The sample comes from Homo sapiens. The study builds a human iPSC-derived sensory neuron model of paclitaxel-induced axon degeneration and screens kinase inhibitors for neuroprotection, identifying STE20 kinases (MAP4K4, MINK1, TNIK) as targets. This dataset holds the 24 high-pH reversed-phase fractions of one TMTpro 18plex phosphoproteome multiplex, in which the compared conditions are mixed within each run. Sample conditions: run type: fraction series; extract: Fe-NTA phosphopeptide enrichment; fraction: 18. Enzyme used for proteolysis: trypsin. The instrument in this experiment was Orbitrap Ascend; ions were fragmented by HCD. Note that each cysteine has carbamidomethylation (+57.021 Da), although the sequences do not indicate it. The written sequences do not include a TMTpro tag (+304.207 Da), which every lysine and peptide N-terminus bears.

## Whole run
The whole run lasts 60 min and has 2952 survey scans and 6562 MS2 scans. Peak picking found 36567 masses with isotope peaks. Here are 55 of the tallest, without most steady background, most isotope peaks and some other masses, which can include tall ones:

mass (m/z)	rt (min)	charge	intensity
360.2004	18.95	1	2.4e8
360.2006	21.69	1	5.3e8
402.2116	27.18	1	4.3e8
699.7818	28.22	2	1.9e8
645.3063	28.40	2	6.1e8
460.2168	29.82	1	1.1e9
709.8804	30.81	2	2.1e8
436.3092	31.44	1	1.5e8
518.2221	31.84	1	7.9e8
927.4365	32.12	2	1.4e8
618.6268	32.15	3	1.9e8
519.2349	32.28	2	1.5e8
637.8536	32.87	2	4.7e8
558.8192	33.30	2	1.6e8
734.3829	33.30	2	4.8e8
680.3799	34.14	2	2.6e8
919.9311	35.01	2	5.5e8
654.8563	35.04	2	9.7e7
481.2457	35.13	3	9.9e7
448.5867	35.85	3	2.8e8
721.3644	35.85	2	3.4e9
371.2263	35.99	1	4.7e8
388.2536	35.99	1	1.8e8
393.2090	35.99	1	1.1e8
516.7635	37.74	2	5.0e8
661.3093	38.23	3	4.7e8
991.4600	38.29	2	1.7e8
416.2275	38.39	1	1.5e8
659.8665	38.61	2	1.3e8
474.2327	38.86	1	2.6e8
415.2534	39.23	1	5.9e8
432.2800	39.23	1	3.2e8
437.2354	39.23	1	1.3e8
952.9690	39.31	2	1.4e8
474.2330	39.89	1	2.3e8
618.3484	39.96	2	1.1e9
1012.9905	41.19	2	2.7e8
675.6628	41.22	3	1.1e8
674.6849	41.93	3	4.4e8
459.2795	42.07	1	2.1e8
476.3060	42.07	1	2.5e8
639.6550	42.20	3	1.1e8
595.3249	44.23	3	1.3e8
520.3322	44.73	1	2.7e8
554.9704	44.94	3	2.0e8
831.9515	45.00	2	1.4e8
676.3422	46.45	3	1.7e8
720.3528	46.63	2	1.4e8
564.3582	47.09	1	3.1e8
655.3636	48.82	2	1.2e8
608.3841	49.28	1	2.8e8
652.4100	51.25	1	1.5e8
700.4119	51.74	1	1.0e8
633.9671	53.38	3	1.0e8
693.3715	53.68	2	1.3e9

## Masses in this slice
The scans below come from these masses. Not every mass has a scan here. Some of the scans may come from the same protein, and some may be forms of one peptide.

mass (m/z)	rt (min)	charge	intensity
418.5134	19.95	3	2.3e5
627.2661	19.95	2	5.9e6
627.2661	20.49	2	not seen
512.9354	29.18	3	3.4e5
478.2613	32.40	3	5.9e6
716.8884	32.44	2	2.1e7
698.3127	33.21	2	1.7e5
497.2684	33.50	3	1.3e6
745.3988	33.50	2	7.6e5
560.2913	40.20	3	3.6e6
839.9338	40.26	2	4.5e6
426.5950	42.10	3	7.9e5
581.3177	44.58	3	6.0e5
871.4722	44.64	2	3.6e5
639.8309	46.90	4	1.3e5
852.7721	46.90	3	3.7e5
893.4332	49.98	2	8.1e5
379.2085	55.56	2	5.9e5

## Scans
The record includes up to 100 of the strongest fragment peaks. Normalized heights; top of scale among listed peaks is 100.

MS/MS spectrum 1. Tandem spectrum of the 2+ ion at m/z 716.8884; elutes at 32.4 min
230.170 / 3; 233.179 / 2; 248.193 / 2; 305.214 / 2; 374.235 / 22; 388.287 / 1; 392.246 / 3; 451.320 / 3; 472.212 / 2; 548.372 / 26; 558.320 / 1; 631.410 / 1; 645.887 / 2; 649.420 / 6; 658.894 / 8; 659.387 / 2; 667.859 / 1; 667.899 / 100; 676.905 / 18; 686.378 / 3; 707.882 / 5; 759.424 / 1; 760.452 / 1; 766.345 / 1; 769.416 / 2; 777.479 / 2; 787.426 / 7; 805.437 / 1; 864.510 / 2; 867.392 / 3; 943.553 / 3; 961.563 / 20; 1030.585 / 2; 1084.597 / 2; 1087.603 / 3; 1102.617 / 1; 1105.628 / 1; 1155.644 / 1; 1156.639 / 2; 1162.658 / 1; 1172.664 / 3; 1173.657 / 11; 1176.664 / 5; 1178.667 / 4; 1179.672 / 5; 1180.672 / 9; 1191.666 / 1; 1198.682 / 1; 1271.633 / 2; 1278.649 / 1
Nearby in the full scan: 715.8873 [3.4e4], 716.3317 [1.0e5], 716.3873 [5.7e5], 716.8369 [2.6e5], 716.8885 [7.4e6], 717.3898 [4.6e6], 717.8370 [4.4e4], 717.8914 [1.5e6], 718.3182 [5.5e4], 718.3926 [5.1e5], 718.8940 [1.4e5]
Peaks accounted for:
451.320	y1
548.372	y2
649.420	y3
777.479	y4
864.510	y5
961.563	y6
472.212	b1
631.410	y3-H2O
760.452	y4-NH3
943.553	y6-H2O
558.320	b3-H3PO4
686.378	b4-H3PO4
766.345	b4-H2O
787.426	b5-H3PO4
867.392	b5-H2O
667.899	precursor-H3PO4(2+)
707.882	precursor-H2O(2+)
305.214	cleaved tag
Rank 1: S(+79.97)PSQTPK [high, 99%]
Source protein: Histamine H1 receptor (HRH1, P35367)

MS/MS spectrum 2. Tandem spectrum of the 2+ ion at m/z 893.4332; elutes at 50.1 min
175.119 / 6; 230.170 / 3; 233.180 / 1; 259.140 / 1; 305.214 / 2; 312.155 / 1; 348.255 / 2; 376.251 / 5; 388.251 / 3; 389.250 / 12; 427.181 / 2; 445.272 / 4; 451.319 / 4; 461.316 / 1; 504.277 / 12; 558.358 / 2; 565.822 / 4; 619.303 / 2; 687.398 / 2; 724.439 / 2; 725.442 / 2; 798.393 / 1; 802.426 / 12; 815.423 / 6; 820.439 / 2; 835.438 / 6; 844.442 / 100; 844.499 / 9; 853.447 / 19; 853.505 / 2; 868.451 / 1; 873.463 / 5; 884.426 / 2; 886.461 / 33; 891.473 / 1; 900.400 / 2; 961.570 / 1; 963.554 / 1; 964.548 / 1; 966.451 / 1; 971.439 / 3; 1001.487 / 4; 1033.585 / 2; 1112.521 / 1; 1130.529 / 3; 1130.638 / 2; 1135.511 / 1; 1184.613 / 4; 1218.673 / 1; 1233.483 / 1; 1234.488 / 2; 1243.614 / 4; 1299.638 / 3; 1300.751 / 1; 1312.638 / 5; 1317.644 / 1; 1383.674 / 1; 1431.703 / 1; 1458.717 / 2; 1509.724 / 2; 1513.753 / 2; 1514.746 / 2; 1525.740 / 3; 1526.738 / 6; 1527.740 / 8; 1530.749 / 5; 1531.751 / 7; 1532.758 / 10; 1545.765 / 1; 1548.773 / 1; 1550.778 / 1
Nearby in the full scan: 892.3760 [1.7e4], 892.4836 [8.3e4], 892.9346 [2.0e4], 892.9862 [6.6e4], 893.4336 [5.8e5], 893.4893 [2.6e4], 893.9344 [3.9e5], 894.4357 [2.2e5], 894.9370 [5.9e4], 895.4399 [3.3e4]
Peaks accounted for:
175.119	y1
389.250	y3
504.277	y4
619.303	y5
815.423	y7
886.461	y8
1001.487	y9
1130.529	y10
1243.614	y11
376.251	b1
900.400	b5
971.439	b6
259.140	y2-NH3
798.393	y7-NH3
868.451	y8-H2O
1112.521	y10-H2O
1312.638	y12-H3PO4
445.272	b2-H3PO4
558.358	b3-H3PO4
687.398	b4-H3PO4
802.426	b5-H3PO4
873.463	b6-H3PO4
1184.613	b9-H3PO4
1299.638	b10-H3PO4
348.255	a1
844.442	precursor-H3PO4(2+)
884.426	precursor-H2O(2+)
312.155	internal PVD
427.181	internal PVDD
305.214	cleaved tag
Rank 1: AS(+79.97)LEDAPVDDLTR [high, 99%]
Source protein: Zinc finger CCCH-type antiviral protein 1 (ZC3HAV1, Q7Z2W4)

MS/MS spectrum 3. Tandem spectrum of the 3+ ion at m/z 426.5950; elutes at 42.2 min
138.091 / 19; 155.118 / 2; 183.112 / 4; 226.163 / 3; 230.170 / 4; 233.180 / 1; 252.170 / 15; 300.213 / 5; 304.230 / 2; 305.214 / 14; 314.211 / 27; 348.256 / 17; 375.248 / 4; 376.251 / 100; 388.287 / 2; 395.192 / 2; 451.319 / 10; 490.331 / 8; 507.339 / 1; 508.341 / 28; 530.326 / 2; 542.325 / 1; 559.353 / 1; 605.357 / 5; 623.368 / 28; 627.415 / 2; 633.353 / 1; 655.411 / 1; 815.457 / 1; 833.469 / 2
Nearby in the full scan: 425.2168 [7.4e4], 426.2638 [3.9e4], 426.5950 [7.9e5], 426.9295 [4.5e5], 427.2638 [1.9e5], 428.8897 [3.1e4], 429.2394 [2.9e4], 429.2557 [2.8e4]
Peaks accounted for:
451.319	y1
226.163	y1(2+)
508.341	y2
623.368	y3
376.251	b1
542.325	b3
655.411	b4
490.331	y2-H2O
605.357	y3-H2O
348.256	a1
627.415	a4
155.118	internal S(-18.01)I-CO
183.112	internal S(-18.01)I
395.192	internal PS(-18.01)ID
305.214	cleaved tag
Rank 1: APS(-18.01)IDGK [fairly high, 85%]
Source protein: Isoform 2 of Bromodomain-containing protein 8 (BRD8, Q9H0E9-2) (or a close relative)

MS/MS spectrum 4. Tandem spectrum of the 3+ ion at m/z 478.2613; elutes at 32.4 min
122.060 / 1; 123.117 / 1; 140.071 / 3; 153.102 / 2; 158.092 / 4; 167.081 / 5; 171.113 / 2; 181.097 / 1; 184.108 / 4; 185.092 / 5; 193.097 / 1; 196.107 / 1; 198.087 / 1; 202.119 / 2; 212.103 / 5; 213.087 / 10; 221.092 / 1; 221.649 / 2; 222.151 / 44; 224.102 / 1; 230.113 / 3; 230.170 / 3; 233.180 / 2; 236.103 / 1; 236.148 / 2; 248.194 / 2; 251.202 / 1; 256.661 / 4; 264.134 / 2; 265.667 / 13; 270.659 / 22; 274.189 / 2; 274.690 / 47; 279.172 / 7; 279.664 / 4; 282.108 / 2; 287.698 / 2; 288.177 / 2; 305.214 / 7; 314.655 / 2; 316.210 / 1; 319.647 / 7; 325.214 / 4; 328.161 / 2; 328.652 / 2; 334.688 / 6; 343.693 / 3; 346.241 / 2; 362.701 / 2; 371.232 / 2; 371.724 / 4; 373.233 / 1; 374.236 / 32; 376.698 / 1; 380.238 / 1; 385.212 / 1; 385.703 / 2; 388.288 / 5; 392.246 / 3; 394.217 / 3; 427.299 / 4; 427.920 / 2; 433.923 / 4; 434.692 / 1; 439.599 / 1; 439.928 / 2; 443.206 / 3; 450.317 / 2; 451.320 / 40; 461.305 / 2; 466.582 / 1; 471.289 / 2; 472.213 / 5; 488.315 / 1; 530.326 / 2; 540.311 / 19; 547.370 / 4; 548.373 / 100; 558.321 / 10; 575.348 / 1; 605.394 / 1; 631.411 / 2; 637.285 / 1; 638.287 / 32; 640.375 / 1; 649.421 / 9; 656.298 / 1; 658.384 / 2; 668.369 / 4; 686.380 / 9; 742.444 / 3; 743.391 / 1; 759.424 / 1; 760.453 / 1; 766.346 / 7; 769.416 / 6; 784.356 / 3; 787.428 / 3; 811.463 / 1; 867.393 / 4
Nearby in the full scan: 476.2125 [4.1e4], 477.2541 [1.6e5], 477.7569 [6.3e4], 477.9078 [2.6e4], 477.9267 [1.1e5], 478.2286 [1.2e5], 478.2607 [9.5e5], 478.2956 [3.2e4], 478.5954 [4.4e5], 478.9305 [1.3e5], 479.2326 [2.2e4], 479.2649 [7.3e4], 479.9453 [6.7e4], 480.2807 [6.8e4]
The same neutral mass as scan 1, at another charge and at about the same time. The peaks in common include scan 1's b1, y1, y2 and y3.
Peaks accounted for:
451.320	y1
548.373	y2
274.690	y2(2+)
649.421	y3
325.214	y3(2+)
472.213	b1
656.298	b3
784.356	b4
631.411	y3-H2O
316.210	y3-H2O(2+)
760.453	y4-NH3
380.238	y4-H2O(2+)
471.289	b2-H3PO4
558.321	b3-H3PO4
638.287	b3-H2O
686.380	b4-H3PO4
766.346	b4-H2O
787.428	b5-H3PO4
867.393	b5-H2O
167.081	internal PS-H2O
185.092	internal PS
202.119	internal QT-CO
212.103	internal QT-H2O
230.113	internal QT
305.214	cleaved tag
Rank 1: S(+79.97)PSQTPK [high, 99%]
Source protein: Histamine H1 receptor (HRH1, P35367)

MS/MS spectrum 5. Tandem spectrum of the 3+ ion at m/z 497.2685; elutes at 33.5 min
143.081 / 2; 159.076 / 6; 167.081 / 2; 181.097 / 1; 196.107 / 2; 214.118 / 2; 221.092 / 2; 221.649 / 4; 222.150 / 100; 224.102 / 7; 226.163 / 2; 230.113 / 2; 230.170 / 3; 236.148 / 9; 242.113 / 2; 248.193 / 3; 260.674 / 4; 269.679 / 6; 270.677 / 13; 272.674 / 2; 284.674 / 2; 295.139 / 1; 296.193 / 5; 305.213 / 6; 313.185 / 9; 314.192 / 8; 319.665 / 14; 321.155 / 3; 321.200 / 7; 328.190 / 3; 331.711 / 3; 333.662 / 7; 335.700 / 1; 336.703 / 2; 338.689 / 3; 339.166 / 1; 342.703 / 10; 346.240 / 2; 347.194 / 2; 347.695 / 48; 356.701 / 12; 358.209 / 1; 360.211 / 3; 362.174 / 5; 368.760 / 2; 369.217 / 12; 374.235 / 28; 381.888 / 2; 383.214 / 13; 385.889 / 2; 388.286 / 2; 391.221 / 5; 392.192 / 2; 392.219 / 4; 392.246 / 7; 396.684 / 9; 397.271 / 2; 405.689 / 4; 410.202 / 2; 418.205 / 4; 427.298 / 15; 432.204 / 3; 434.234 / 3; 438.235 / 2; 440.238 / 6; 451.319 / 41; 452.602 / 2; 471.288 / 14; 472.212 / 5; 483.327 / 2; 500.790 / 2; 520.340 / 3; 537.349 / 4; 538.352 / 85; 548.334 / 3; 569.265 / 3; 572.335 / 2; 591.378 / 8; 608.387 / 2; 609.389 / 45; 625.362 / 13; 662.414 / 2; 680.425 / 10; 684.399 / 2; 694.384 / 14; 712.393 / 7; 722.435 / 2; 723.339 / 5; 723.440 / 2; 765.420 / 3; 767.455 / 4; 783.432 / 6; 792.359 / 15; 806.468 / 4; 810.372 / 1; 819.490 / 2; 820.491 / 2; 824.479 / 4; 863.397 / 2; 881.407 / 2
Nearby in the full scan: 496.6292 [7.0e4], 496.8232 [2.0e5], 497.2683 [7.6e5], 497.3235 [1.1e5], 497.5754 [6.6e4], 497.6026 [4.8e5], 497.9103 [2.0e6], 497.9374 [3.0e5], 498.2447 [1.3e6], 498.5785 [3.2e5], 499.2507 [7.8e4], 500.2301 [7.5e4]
Peaks accounted for:
451.319	y1
226.163	y1(2+)
538.352	y2
269.679	y2(2+)
609.389	y3
680.425	y4
767.455	y5
824.479	y6
472.212	b1
569.265	b2
723.339	b4
810.372	b5
881.407	b6
520.340	y2-H2O
260.674	y2-H2O(2+)
591.378	y3-H2O
296.193	y3-H2O(2+)
662.414	y4-H2O
331.711	y4-H2O(2+)
806.468	y6-H2O
500.790	y8-H2O(2+)
471.288	b2-H3PO4
625.362	b4-H3PO4
712.393	b5-H3PO4
792.359	b5-H2O
783.432	b6-H3PO4
863.397	b6-H2O
224.102	internal PGS-H2O
230.113	internal SAA
242.113	internal PGS
339.166	internal PPGS
410.202	internal PPGSA
305.213	cleaved tag
Rank 1: S(+79.97)PPGSAASK [high, 99%]
Source protein: Homeobox protein Hox-B3 (HOXB3, P14651)

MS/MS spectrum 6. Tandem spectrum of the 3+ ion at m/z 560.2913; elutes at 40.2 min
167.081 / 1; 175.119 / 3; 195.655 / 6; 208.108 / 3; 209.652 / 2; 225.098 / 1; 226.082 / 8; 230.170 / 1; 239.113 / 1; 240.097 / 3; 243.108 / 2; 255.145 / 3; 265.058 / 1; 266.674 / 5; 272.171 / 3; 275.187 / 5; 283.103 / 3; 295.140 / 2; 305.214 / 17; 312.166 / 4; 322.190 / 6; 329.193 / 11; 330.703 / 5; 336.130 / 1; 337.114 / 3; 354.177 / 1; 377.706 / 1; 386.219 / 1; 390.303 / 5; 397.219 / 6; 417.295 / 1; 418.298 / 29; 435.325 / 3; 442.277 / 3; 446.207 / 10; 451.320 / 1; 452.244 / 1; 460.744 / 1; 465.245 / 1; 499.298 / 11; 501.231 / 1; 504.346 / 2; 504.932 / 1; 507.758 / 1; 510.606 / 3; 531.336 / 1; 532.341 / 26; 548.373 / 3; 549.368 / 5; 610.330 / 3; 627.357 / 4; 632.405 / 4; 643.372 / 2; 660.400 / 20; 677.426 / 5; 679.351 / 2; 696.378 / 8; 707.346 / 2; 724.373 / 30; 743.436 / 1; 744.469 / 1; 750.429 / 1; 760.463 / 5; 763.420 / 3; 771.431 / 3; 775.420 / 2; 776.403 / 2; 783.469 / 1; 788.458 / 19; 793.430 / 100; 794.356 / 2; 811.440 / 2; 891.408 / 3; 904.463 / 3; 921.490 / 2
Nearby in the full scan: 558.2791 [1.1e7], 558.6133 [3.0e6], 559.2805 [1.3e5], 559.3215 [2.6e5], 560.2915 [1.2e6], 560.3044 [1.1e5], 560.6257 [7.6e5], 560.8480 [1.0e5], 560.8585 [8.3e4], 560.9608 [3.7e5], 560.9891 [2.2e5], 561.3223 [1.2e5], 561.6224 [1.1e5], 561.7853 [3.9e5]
Peaks accounted for:
175.119	y1
272.171	y2
329.193	y3
442.277	y4
499.298	y5
627.357	y6
794.356	y7
891.408	y8
446.207	y8(2+)
418.298	b1
532.341	b2
660.400	b3
788.458	b4
255.145	y2-NH3
312.166	y3-NH3
610.330	y6-NH3
696.378	y7-H3PO4
793.430	y8-H3PO4
397.219	y8-H3PO4(2+)
921.490	y9-H3PO4
501.231	y9-H2O(2+)
643.372	b3-NH3
771.431	b4-NH3
390.303	a1
504.346	a2
632.405	a3
760.463	a4
243.108	internal NQ
265.058	internal PS(+79.97)
354.177	internal QQP
305.214	cleaved tag
Rank 1: LNQQPS(+79.97)QGLGPR [high, 99%]
Source protein: Guanine nucleotide-binding protein-like 1 (GNL1, P36915)

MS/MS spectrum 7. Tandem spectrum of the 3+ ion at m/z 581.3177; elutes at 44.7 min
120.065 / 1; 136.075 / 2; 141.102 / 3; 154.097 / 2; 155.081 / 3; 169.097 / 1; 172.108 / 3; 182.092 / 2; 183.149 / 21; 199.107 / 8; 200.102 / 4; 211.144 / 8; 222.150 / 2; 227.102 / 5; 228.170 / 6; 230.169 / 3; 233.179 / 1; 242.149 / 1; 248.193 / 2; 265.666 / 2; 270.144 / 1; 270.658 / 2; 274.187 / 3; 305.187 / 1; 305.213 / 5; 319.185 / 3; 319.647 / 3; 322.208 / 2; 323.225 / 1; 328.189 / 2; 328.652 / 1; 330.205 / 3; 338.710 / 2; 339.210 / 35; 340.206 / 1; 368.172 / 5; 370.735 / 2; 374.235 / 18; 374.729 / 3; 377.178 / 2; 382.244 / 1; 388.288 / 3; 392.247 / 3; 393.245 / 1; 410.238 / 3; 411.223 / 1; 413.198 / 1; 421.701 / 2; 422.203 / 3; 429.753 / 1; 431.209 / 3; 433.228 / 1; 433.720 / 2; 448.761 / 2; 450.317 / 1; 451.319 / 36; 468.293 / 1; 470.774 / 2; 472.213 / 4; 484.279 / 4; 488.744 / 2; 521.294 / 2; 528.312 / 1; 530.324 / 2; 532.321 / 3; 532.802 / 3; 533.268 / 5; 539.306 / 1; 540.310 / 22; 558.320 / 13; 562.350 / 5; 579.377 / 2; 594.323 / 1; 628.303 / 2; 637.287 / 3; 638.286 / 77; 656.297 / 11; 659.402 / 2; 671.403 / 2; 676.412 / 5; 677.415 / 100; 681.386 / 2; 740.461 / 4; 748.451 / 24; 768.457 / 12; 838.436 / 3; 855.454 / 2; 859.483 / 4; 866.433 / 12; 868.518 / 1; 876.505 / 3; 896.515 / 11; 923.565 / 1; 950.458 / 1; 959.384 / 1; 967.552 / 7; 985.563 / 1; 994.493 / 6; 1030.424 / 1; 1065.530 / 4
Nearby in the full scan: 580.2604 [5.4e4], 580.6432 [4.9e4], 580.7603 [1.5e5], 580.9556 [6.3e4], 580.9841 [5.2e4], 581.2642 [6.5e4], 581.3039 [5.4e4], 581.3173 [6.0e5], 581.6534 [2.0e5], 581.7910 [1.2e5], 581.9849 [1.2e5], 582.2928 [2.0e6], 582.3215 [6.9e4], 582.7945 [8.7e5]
Peaks accounted for:
451.319	y1
677.415	y3
339.210	y3(2+)
748.451	y4
374.729	y4(2+)
876.505	y5
472.213	b1
656.297	b3
866.433	b5
994.493	b6
1065.530	b7
562.350	y2-H2O
659.402	y3-H2O
330.205	y3-H2O(2+)
859.483	y5-NH3
429.753	y5-H2O(2+)
558.320	b3-H3PO4
638.286	b3-H2O
768.457	b5-H3PO4
896.515	b6-H3PO4
967.552	b7-H3PO4
628.303	a3
838.436	a5
141.102	internal AP-CO
169.097	internal AP
172.108	internal QA-CO
183.149	internal PL-CO
199.107	internal PE-CO
200.102	internal QA
211.144	internal PL
227.102	internal PE
242.149	internal LQ
410.238	internal PLQA
594.323	internal PSPLQA
305.213	cleaved tag
Rank 1: S(+79.97)PSPLQAPEK [high, 98%]
Source protein: Protein EFR3 homolog B (EFR3B, Q9Y2G0)

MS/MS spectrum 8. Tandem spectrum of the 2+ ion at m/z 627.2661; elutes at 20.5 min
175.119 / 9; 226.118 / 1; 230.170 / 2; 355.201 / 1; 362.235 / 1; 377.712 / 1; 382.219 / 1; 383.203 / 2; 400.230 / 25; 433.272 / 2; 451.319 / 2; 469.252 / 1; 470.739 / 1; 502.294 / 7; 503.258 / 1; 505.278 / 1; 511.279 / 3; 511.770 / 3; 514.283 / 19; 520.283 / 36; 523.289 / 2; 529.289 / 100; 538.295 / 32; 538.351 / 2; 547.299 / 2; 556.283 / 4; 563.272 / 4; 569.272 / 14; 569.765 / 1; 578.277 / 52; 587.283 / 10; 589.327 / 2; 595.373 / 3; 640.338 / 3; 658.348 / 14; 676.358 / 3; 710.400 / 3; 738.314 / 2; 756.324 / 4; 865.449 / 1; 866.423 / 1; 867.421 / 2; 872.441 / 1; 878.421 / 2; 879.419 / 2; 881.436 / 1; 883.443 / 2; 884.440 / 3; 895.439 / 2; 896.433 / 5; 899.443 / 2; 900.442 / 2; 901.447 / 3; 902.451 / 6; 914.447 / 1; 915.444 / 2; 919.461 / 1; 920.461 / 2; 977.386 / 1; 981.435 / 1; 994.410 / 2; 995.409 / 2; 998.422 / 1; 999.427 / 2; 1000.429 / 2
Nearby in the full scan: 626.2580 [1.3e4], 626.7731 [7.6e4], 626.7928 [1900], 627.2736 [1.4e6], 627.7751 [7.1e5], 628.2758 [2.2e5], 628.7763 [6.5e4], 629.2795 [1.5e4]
Peaks accounted for:
175.119	y1
400.230	y3
362.235	b1
433.272	b2
382.219	y3-H2O
383.203	y3-NH3
469.252	y4-H3PO4
556.283	y5-H3PO4
502.294	b3-H3PO4
589.327	b4-H3PO4
756.324	b5-H3PO4
981.435	b7-H3PO4
578.277	precursor-H3PO4(2+)
Rank 1: GAS(+79.97)SS(+79.97)PQR [high, 98%]
Source protein: Serine/arginine repetitive matrix protein 1 (SRRM1, Q8IYB3)

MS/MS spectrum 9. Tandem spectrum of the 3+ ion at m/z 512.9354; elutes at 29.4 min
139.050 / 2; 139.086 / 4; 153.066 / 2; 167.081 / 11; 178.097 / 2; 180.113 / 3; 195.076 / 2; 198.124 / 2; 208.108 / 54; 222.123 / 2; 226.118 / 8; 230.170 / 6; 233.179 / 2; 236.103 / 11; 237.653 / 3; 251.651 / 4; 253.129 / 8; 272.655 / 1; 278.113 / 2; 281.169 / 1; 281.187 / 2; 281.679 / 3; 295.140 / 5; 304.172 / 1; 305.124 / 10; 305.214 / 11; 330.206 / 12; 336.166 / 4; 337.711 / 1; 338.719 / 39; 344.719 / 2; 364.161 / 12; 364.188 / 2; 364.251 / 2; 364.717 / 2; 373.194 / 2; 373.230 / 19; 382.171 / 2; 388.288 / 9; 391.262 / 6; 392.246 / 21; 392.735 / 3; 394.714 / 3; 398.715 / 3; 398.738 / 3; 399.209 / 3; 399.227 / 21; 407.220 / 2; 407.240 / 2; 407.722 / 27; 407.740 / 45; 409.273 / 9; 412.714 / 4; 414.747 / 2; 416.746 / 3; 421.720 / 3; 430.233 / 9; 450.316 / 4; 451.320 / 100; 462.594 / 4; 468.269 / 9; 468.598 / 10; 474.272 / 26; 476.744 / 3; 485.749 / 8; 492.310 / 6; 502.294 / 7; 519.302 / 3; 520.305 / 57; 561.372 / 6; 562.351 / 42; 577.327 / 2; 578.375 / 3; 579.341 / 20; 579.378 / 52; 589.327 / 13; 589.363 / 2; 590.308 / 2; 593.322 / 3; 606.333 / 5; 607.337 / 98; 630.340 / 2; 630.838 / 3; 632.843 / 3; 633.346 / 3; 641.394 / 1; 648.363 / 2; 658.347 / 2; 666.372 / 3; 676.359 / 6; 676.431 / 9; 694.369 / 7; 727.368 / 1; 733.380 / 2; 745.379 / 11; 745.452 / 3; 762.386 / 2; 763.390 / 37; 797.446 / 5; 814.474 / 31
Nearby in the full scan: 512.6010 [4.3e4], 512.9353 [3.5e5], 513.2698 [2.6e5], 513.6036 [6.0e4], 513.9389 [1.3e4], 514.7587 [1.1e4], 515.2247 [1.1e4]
Peaks accounted for:
451.320	y1
579.378	y2
676.431	y3
338.719	y3(2+)
392.246	b1
520.305	b2
607.337	b3
694.369	b4
561.372	y2-H2O
562.351	y2-NH3
281.679	y2-NH3(2+)
330.206	y3-NH3(2+)
745.452	y4-H3PO4
373.230	y4-H3PO4(2+)
416.746	y5-H3PO4(2+)
502.294	b2-H2O
589.327	b3-H2O
590.308	b3-NH3
676.359	b4-H2O
763.390	b5-H3PO4
364.251	a1
492.310	a2
579.341	a3
666.372	a4
198.124	internal PQ-CO
226.118	internal PQ
305.214	cleaved tag
Rank 1: SQSSS(+79.97)PQK [high, 99%]
Source protein: Serine/arginine-rich splicing factor 12 (SRSF12, Q8WXF0)

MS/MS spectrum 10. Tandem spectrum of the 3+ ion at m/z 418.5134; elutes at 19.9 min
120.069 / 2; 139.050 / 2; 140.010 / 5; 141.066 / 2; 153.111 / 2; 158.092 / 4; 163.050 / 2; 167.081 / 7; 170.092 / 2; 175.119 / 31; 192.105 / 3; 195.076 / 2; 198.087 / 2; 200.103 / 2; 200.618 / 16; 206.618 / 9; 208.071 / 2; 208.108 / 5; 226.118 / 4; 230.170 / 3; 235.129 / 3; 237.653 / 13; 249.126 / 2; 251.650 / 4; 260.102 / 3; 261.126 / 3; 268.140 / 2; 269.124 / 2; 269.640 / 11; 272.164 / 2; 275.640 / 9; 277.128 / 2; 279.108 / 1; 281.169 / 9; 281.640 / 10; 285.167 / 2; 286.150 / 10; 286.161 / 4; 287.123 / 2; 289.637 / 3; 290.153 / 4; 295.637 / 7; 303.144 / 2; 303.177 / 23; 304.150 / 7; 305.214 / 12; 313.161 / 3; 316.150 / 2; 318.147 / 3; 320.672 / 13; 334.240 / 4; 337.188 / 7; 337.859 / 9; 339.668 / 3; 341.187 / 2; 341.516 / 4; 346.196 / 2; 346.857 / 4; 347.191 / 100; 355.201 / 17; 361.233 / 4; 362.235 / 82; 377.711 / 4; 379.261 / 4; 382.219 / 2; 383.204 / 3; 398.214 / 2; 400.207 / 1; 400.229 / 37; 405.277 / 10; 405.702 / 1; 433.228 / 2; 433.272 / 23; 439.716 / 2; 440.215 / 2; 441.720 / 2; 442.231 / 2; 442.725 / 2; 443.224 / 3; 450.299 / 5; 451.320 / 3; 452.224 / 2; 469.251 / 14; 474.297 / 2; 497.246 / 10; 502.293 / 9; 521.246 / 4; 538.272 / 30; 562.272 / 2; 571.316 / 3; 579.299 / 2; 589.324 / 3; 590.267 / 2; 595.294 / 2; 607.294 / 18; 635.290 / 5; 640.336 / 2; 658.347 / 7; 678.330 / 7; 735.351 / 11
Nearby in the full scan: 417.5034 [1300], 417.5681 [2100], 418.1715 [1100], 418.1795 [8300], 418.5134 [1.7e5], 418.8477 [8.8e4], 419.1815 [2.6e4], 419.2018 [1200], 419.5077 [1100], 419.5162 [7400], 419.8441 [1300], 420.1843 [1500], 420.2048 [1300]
Same neutral mass as scan 8, at another charge. Recurring here: that scan's b1, b2, y1 and y3.
Peaks accounted for:
175.119	y1
303.177	y2
400.229	y3
200.618	y3(2+)
362.235	b1
433.272	b2
158.092	y1-NH3
285.167	y2-H2O
286.150	y2-NH3
382.219	y3-H2O
383.204	y3-NH3
192.105	y3-NH3(2+)
469.251	y4-H3PO4
235.129	y4-H3PO4(2+)
502.293	b3-H3PO4
589.324	b4-H3PO4
334.240	a1
405.277	a2
305.214	cleaved tag
Rank 1: GAS(+79.97)SS(+79.97)PQR [fairly high, 85%]; alternatively GASS(+79.97)S(+79.97)PQR [very low, 15%]
Too few site-determining ions to place the modification firmly.
Source protein: Serine/arginine repetitive matrix protein 1 (SRRM1, Q8IYB3)

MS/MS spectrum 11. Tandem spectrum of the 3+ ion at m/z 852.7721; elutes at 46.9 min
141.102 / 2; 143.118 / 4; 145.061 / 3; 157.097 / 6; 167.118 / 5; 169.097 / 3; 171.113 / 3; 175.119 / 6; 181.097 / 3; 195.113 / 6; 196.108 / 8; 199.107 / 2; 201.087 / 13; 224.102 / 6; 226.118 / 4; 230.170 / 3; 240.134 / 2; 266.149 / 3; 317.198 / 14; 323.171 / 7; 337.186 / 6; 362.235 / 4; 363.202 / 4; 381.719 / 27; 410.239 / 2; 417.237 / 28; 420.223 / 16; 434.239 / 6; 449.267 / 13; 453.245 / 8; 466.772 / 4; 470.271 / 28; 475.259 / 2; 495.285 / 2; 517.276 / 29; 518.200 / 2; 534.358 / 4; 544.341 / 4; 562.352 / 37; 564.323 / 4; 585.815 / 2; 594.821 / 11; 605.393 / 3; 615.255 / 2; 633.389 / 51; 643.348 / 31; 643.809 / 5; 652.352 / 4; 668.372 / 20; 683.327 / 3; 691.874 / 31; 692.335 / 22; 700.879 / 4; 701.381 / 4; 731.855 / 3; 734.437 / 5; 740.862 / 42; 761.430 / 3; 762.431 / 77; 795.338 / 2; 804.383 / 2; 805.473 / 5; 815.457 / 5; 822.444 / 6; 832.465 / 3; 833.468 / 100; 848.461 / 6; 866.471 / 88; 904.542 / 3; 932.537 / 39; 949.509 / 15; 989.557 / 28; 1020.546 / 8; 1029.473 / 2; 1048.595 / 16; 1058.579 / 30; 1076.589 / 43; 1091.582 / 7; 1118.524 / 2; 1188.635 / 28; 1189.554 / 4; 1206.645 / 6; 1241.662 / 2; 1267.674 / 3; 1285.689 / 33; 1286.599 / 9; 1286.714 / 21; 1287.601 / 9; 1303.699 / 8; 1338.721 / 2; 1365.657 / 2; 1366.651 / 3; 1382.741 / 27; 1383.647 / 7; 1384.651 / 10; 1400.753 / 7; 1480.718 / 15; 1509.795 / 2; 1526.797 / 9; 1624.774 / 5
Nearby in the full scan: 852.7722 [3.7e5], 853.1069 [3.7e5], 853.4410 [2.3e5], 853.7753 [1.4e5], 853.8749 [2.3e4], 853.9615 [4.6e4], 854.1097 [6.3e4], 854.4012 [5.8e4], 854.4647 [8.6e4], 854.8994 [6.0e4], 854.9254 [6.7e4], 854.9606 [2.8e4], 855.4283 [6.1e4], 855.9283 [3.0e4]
Peaks accounted for:
175.119	y1
470.271	y4
668.372	y6
866.471	y8
1118.524	y10
1189.554	y11
643.809	y12(2+)
692.335	y13(2+)
1480.718	y14
740.862	y14(2+)
1624.774	y16
362.235	b1
449.267	b2
562.352	b3
633.389	b4
762.431	b5
833.468	b6
932.537	b7
989.557	b8
1076.589	b9
453.245	y4-NH3
848.461	y8-H2O
949.509	y9-H3PO4
1029.473	y9-H2O
475.259	y9-H3PO4(2+)
1020.546	y10-H3PO4
1091.582	y11-H3PO4
1188.635	y12-H3PO4
594.821	y12-H3PO4(2+)
1285.689	y13-H3PO4
1365.657	y13-H2O
643.348	y13-H3PO4(2+)
683.327	y13-H2O(2+)
1382.741	y14-H3PO4
691.874	y14-H3PO4(2+)
731.855	y14-H2O(2+)
1526.797	y16-H3PO4
804.383	y16-NH3(2+)
544.341	b3-H2O
815.457	b6-H2O
1058.579	b9-H2O
534.358	a3
605.393	a4
734.437	a5
805.473	a6
904.542	a7
1048.595	a9
141.102	internal PA-CO
143.118	internal AV-CO
145.061	internal GS
157.097	internal VG
167.118	internal PP-CO
169.097	internal PA
171.113	internal AV
181.097	internal PT-H2O
195.113	internal PP
199.107	internal PT
201.087	internal AE
240.134	internal PAA
266.149	internal PPA
337.186	internal PPAA
363.202	internal PPPA
434.239	internal PPPAA
518.200	internal PPAAT(+79.97)
615.255	internal PPPAAT(+79.97)
1366.651	y13-H2O iso1
Rank 1: GSLAEAVGSPPPAAT(+79.97)PTPTPPTR [high, 98%]
Source protein: Epsin-1 (EPN1, Q9Y6I3)

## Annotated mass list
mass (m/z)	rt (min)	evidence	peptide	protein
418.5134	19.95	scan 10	GAS(+79.97)SS(+79.97)PQR (site uncertain)	SRRM1
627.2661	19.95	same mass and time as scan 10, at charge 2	GAS(+79.97)SS(+79.97)PQR (site uncertain)	SRRM1
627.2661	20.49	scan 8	GAS(+79.97)SS(+79.97)PQR	SRRM1
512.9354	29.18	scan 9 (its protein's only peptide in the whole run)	SQSSS(+79.97)PQK	SRSF12 (rests on one peptide)
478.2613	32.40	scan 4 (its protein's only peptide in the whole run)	S(+79.97)PSQTPK	HRH1 (rests on one peptide)
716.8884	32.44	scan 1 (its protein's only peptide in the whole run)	S(+79.97)PSQTPK	HRH1 (rests on one peptide)
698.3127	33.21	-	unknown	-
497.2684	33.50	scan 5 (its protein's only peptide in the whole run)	S(+79.97)PPGSAASK	HOXB3 (rests on one peptide)
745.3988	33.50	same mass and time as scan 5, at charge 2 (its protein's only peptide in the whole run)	S(+79.97)PPGSAASK	HOXB3 (rests on one peptide)
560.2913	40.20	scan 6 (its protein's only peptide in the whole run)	LNQQPS(+79.97)QGLGPR	GNL1 (rests on one peptide)
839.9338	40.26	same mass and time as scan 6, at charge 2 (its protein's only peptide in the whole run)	LNQQPS(+79.97)QGLGPR	GNL1 (rests on one peptide)
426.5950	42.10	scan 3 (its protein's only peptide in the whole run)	APS(-18.01)IDGK	BRD8 (or a close relative) (rests on one peptide)
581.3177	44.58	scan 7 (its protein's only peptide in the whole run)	S(+79.97)PSPLQAPEK	EFR3B (rests on one peptide)
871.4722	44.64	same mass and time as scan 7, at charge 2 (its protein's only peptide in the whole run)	S(+79.97)PSPLQAPEK	EFR3B (rests on one peptide)
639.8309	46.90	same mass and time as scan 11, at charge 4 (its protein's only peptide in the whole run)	GSLAEAVGSPPPAAT(+79.97)PTPTPPTR	EPN1 (rests on one peptide)
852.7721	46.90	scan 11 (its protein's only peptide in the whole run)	GSLAEAVGSPPPAAT(+79.97)PTPTPPTR	EPN1 (rests on one peptide)
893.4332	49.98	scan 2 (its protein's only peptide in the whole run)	AS(+79.97)LEDAPVDDLTR	ZC3HAV1 (rests on one peptide)
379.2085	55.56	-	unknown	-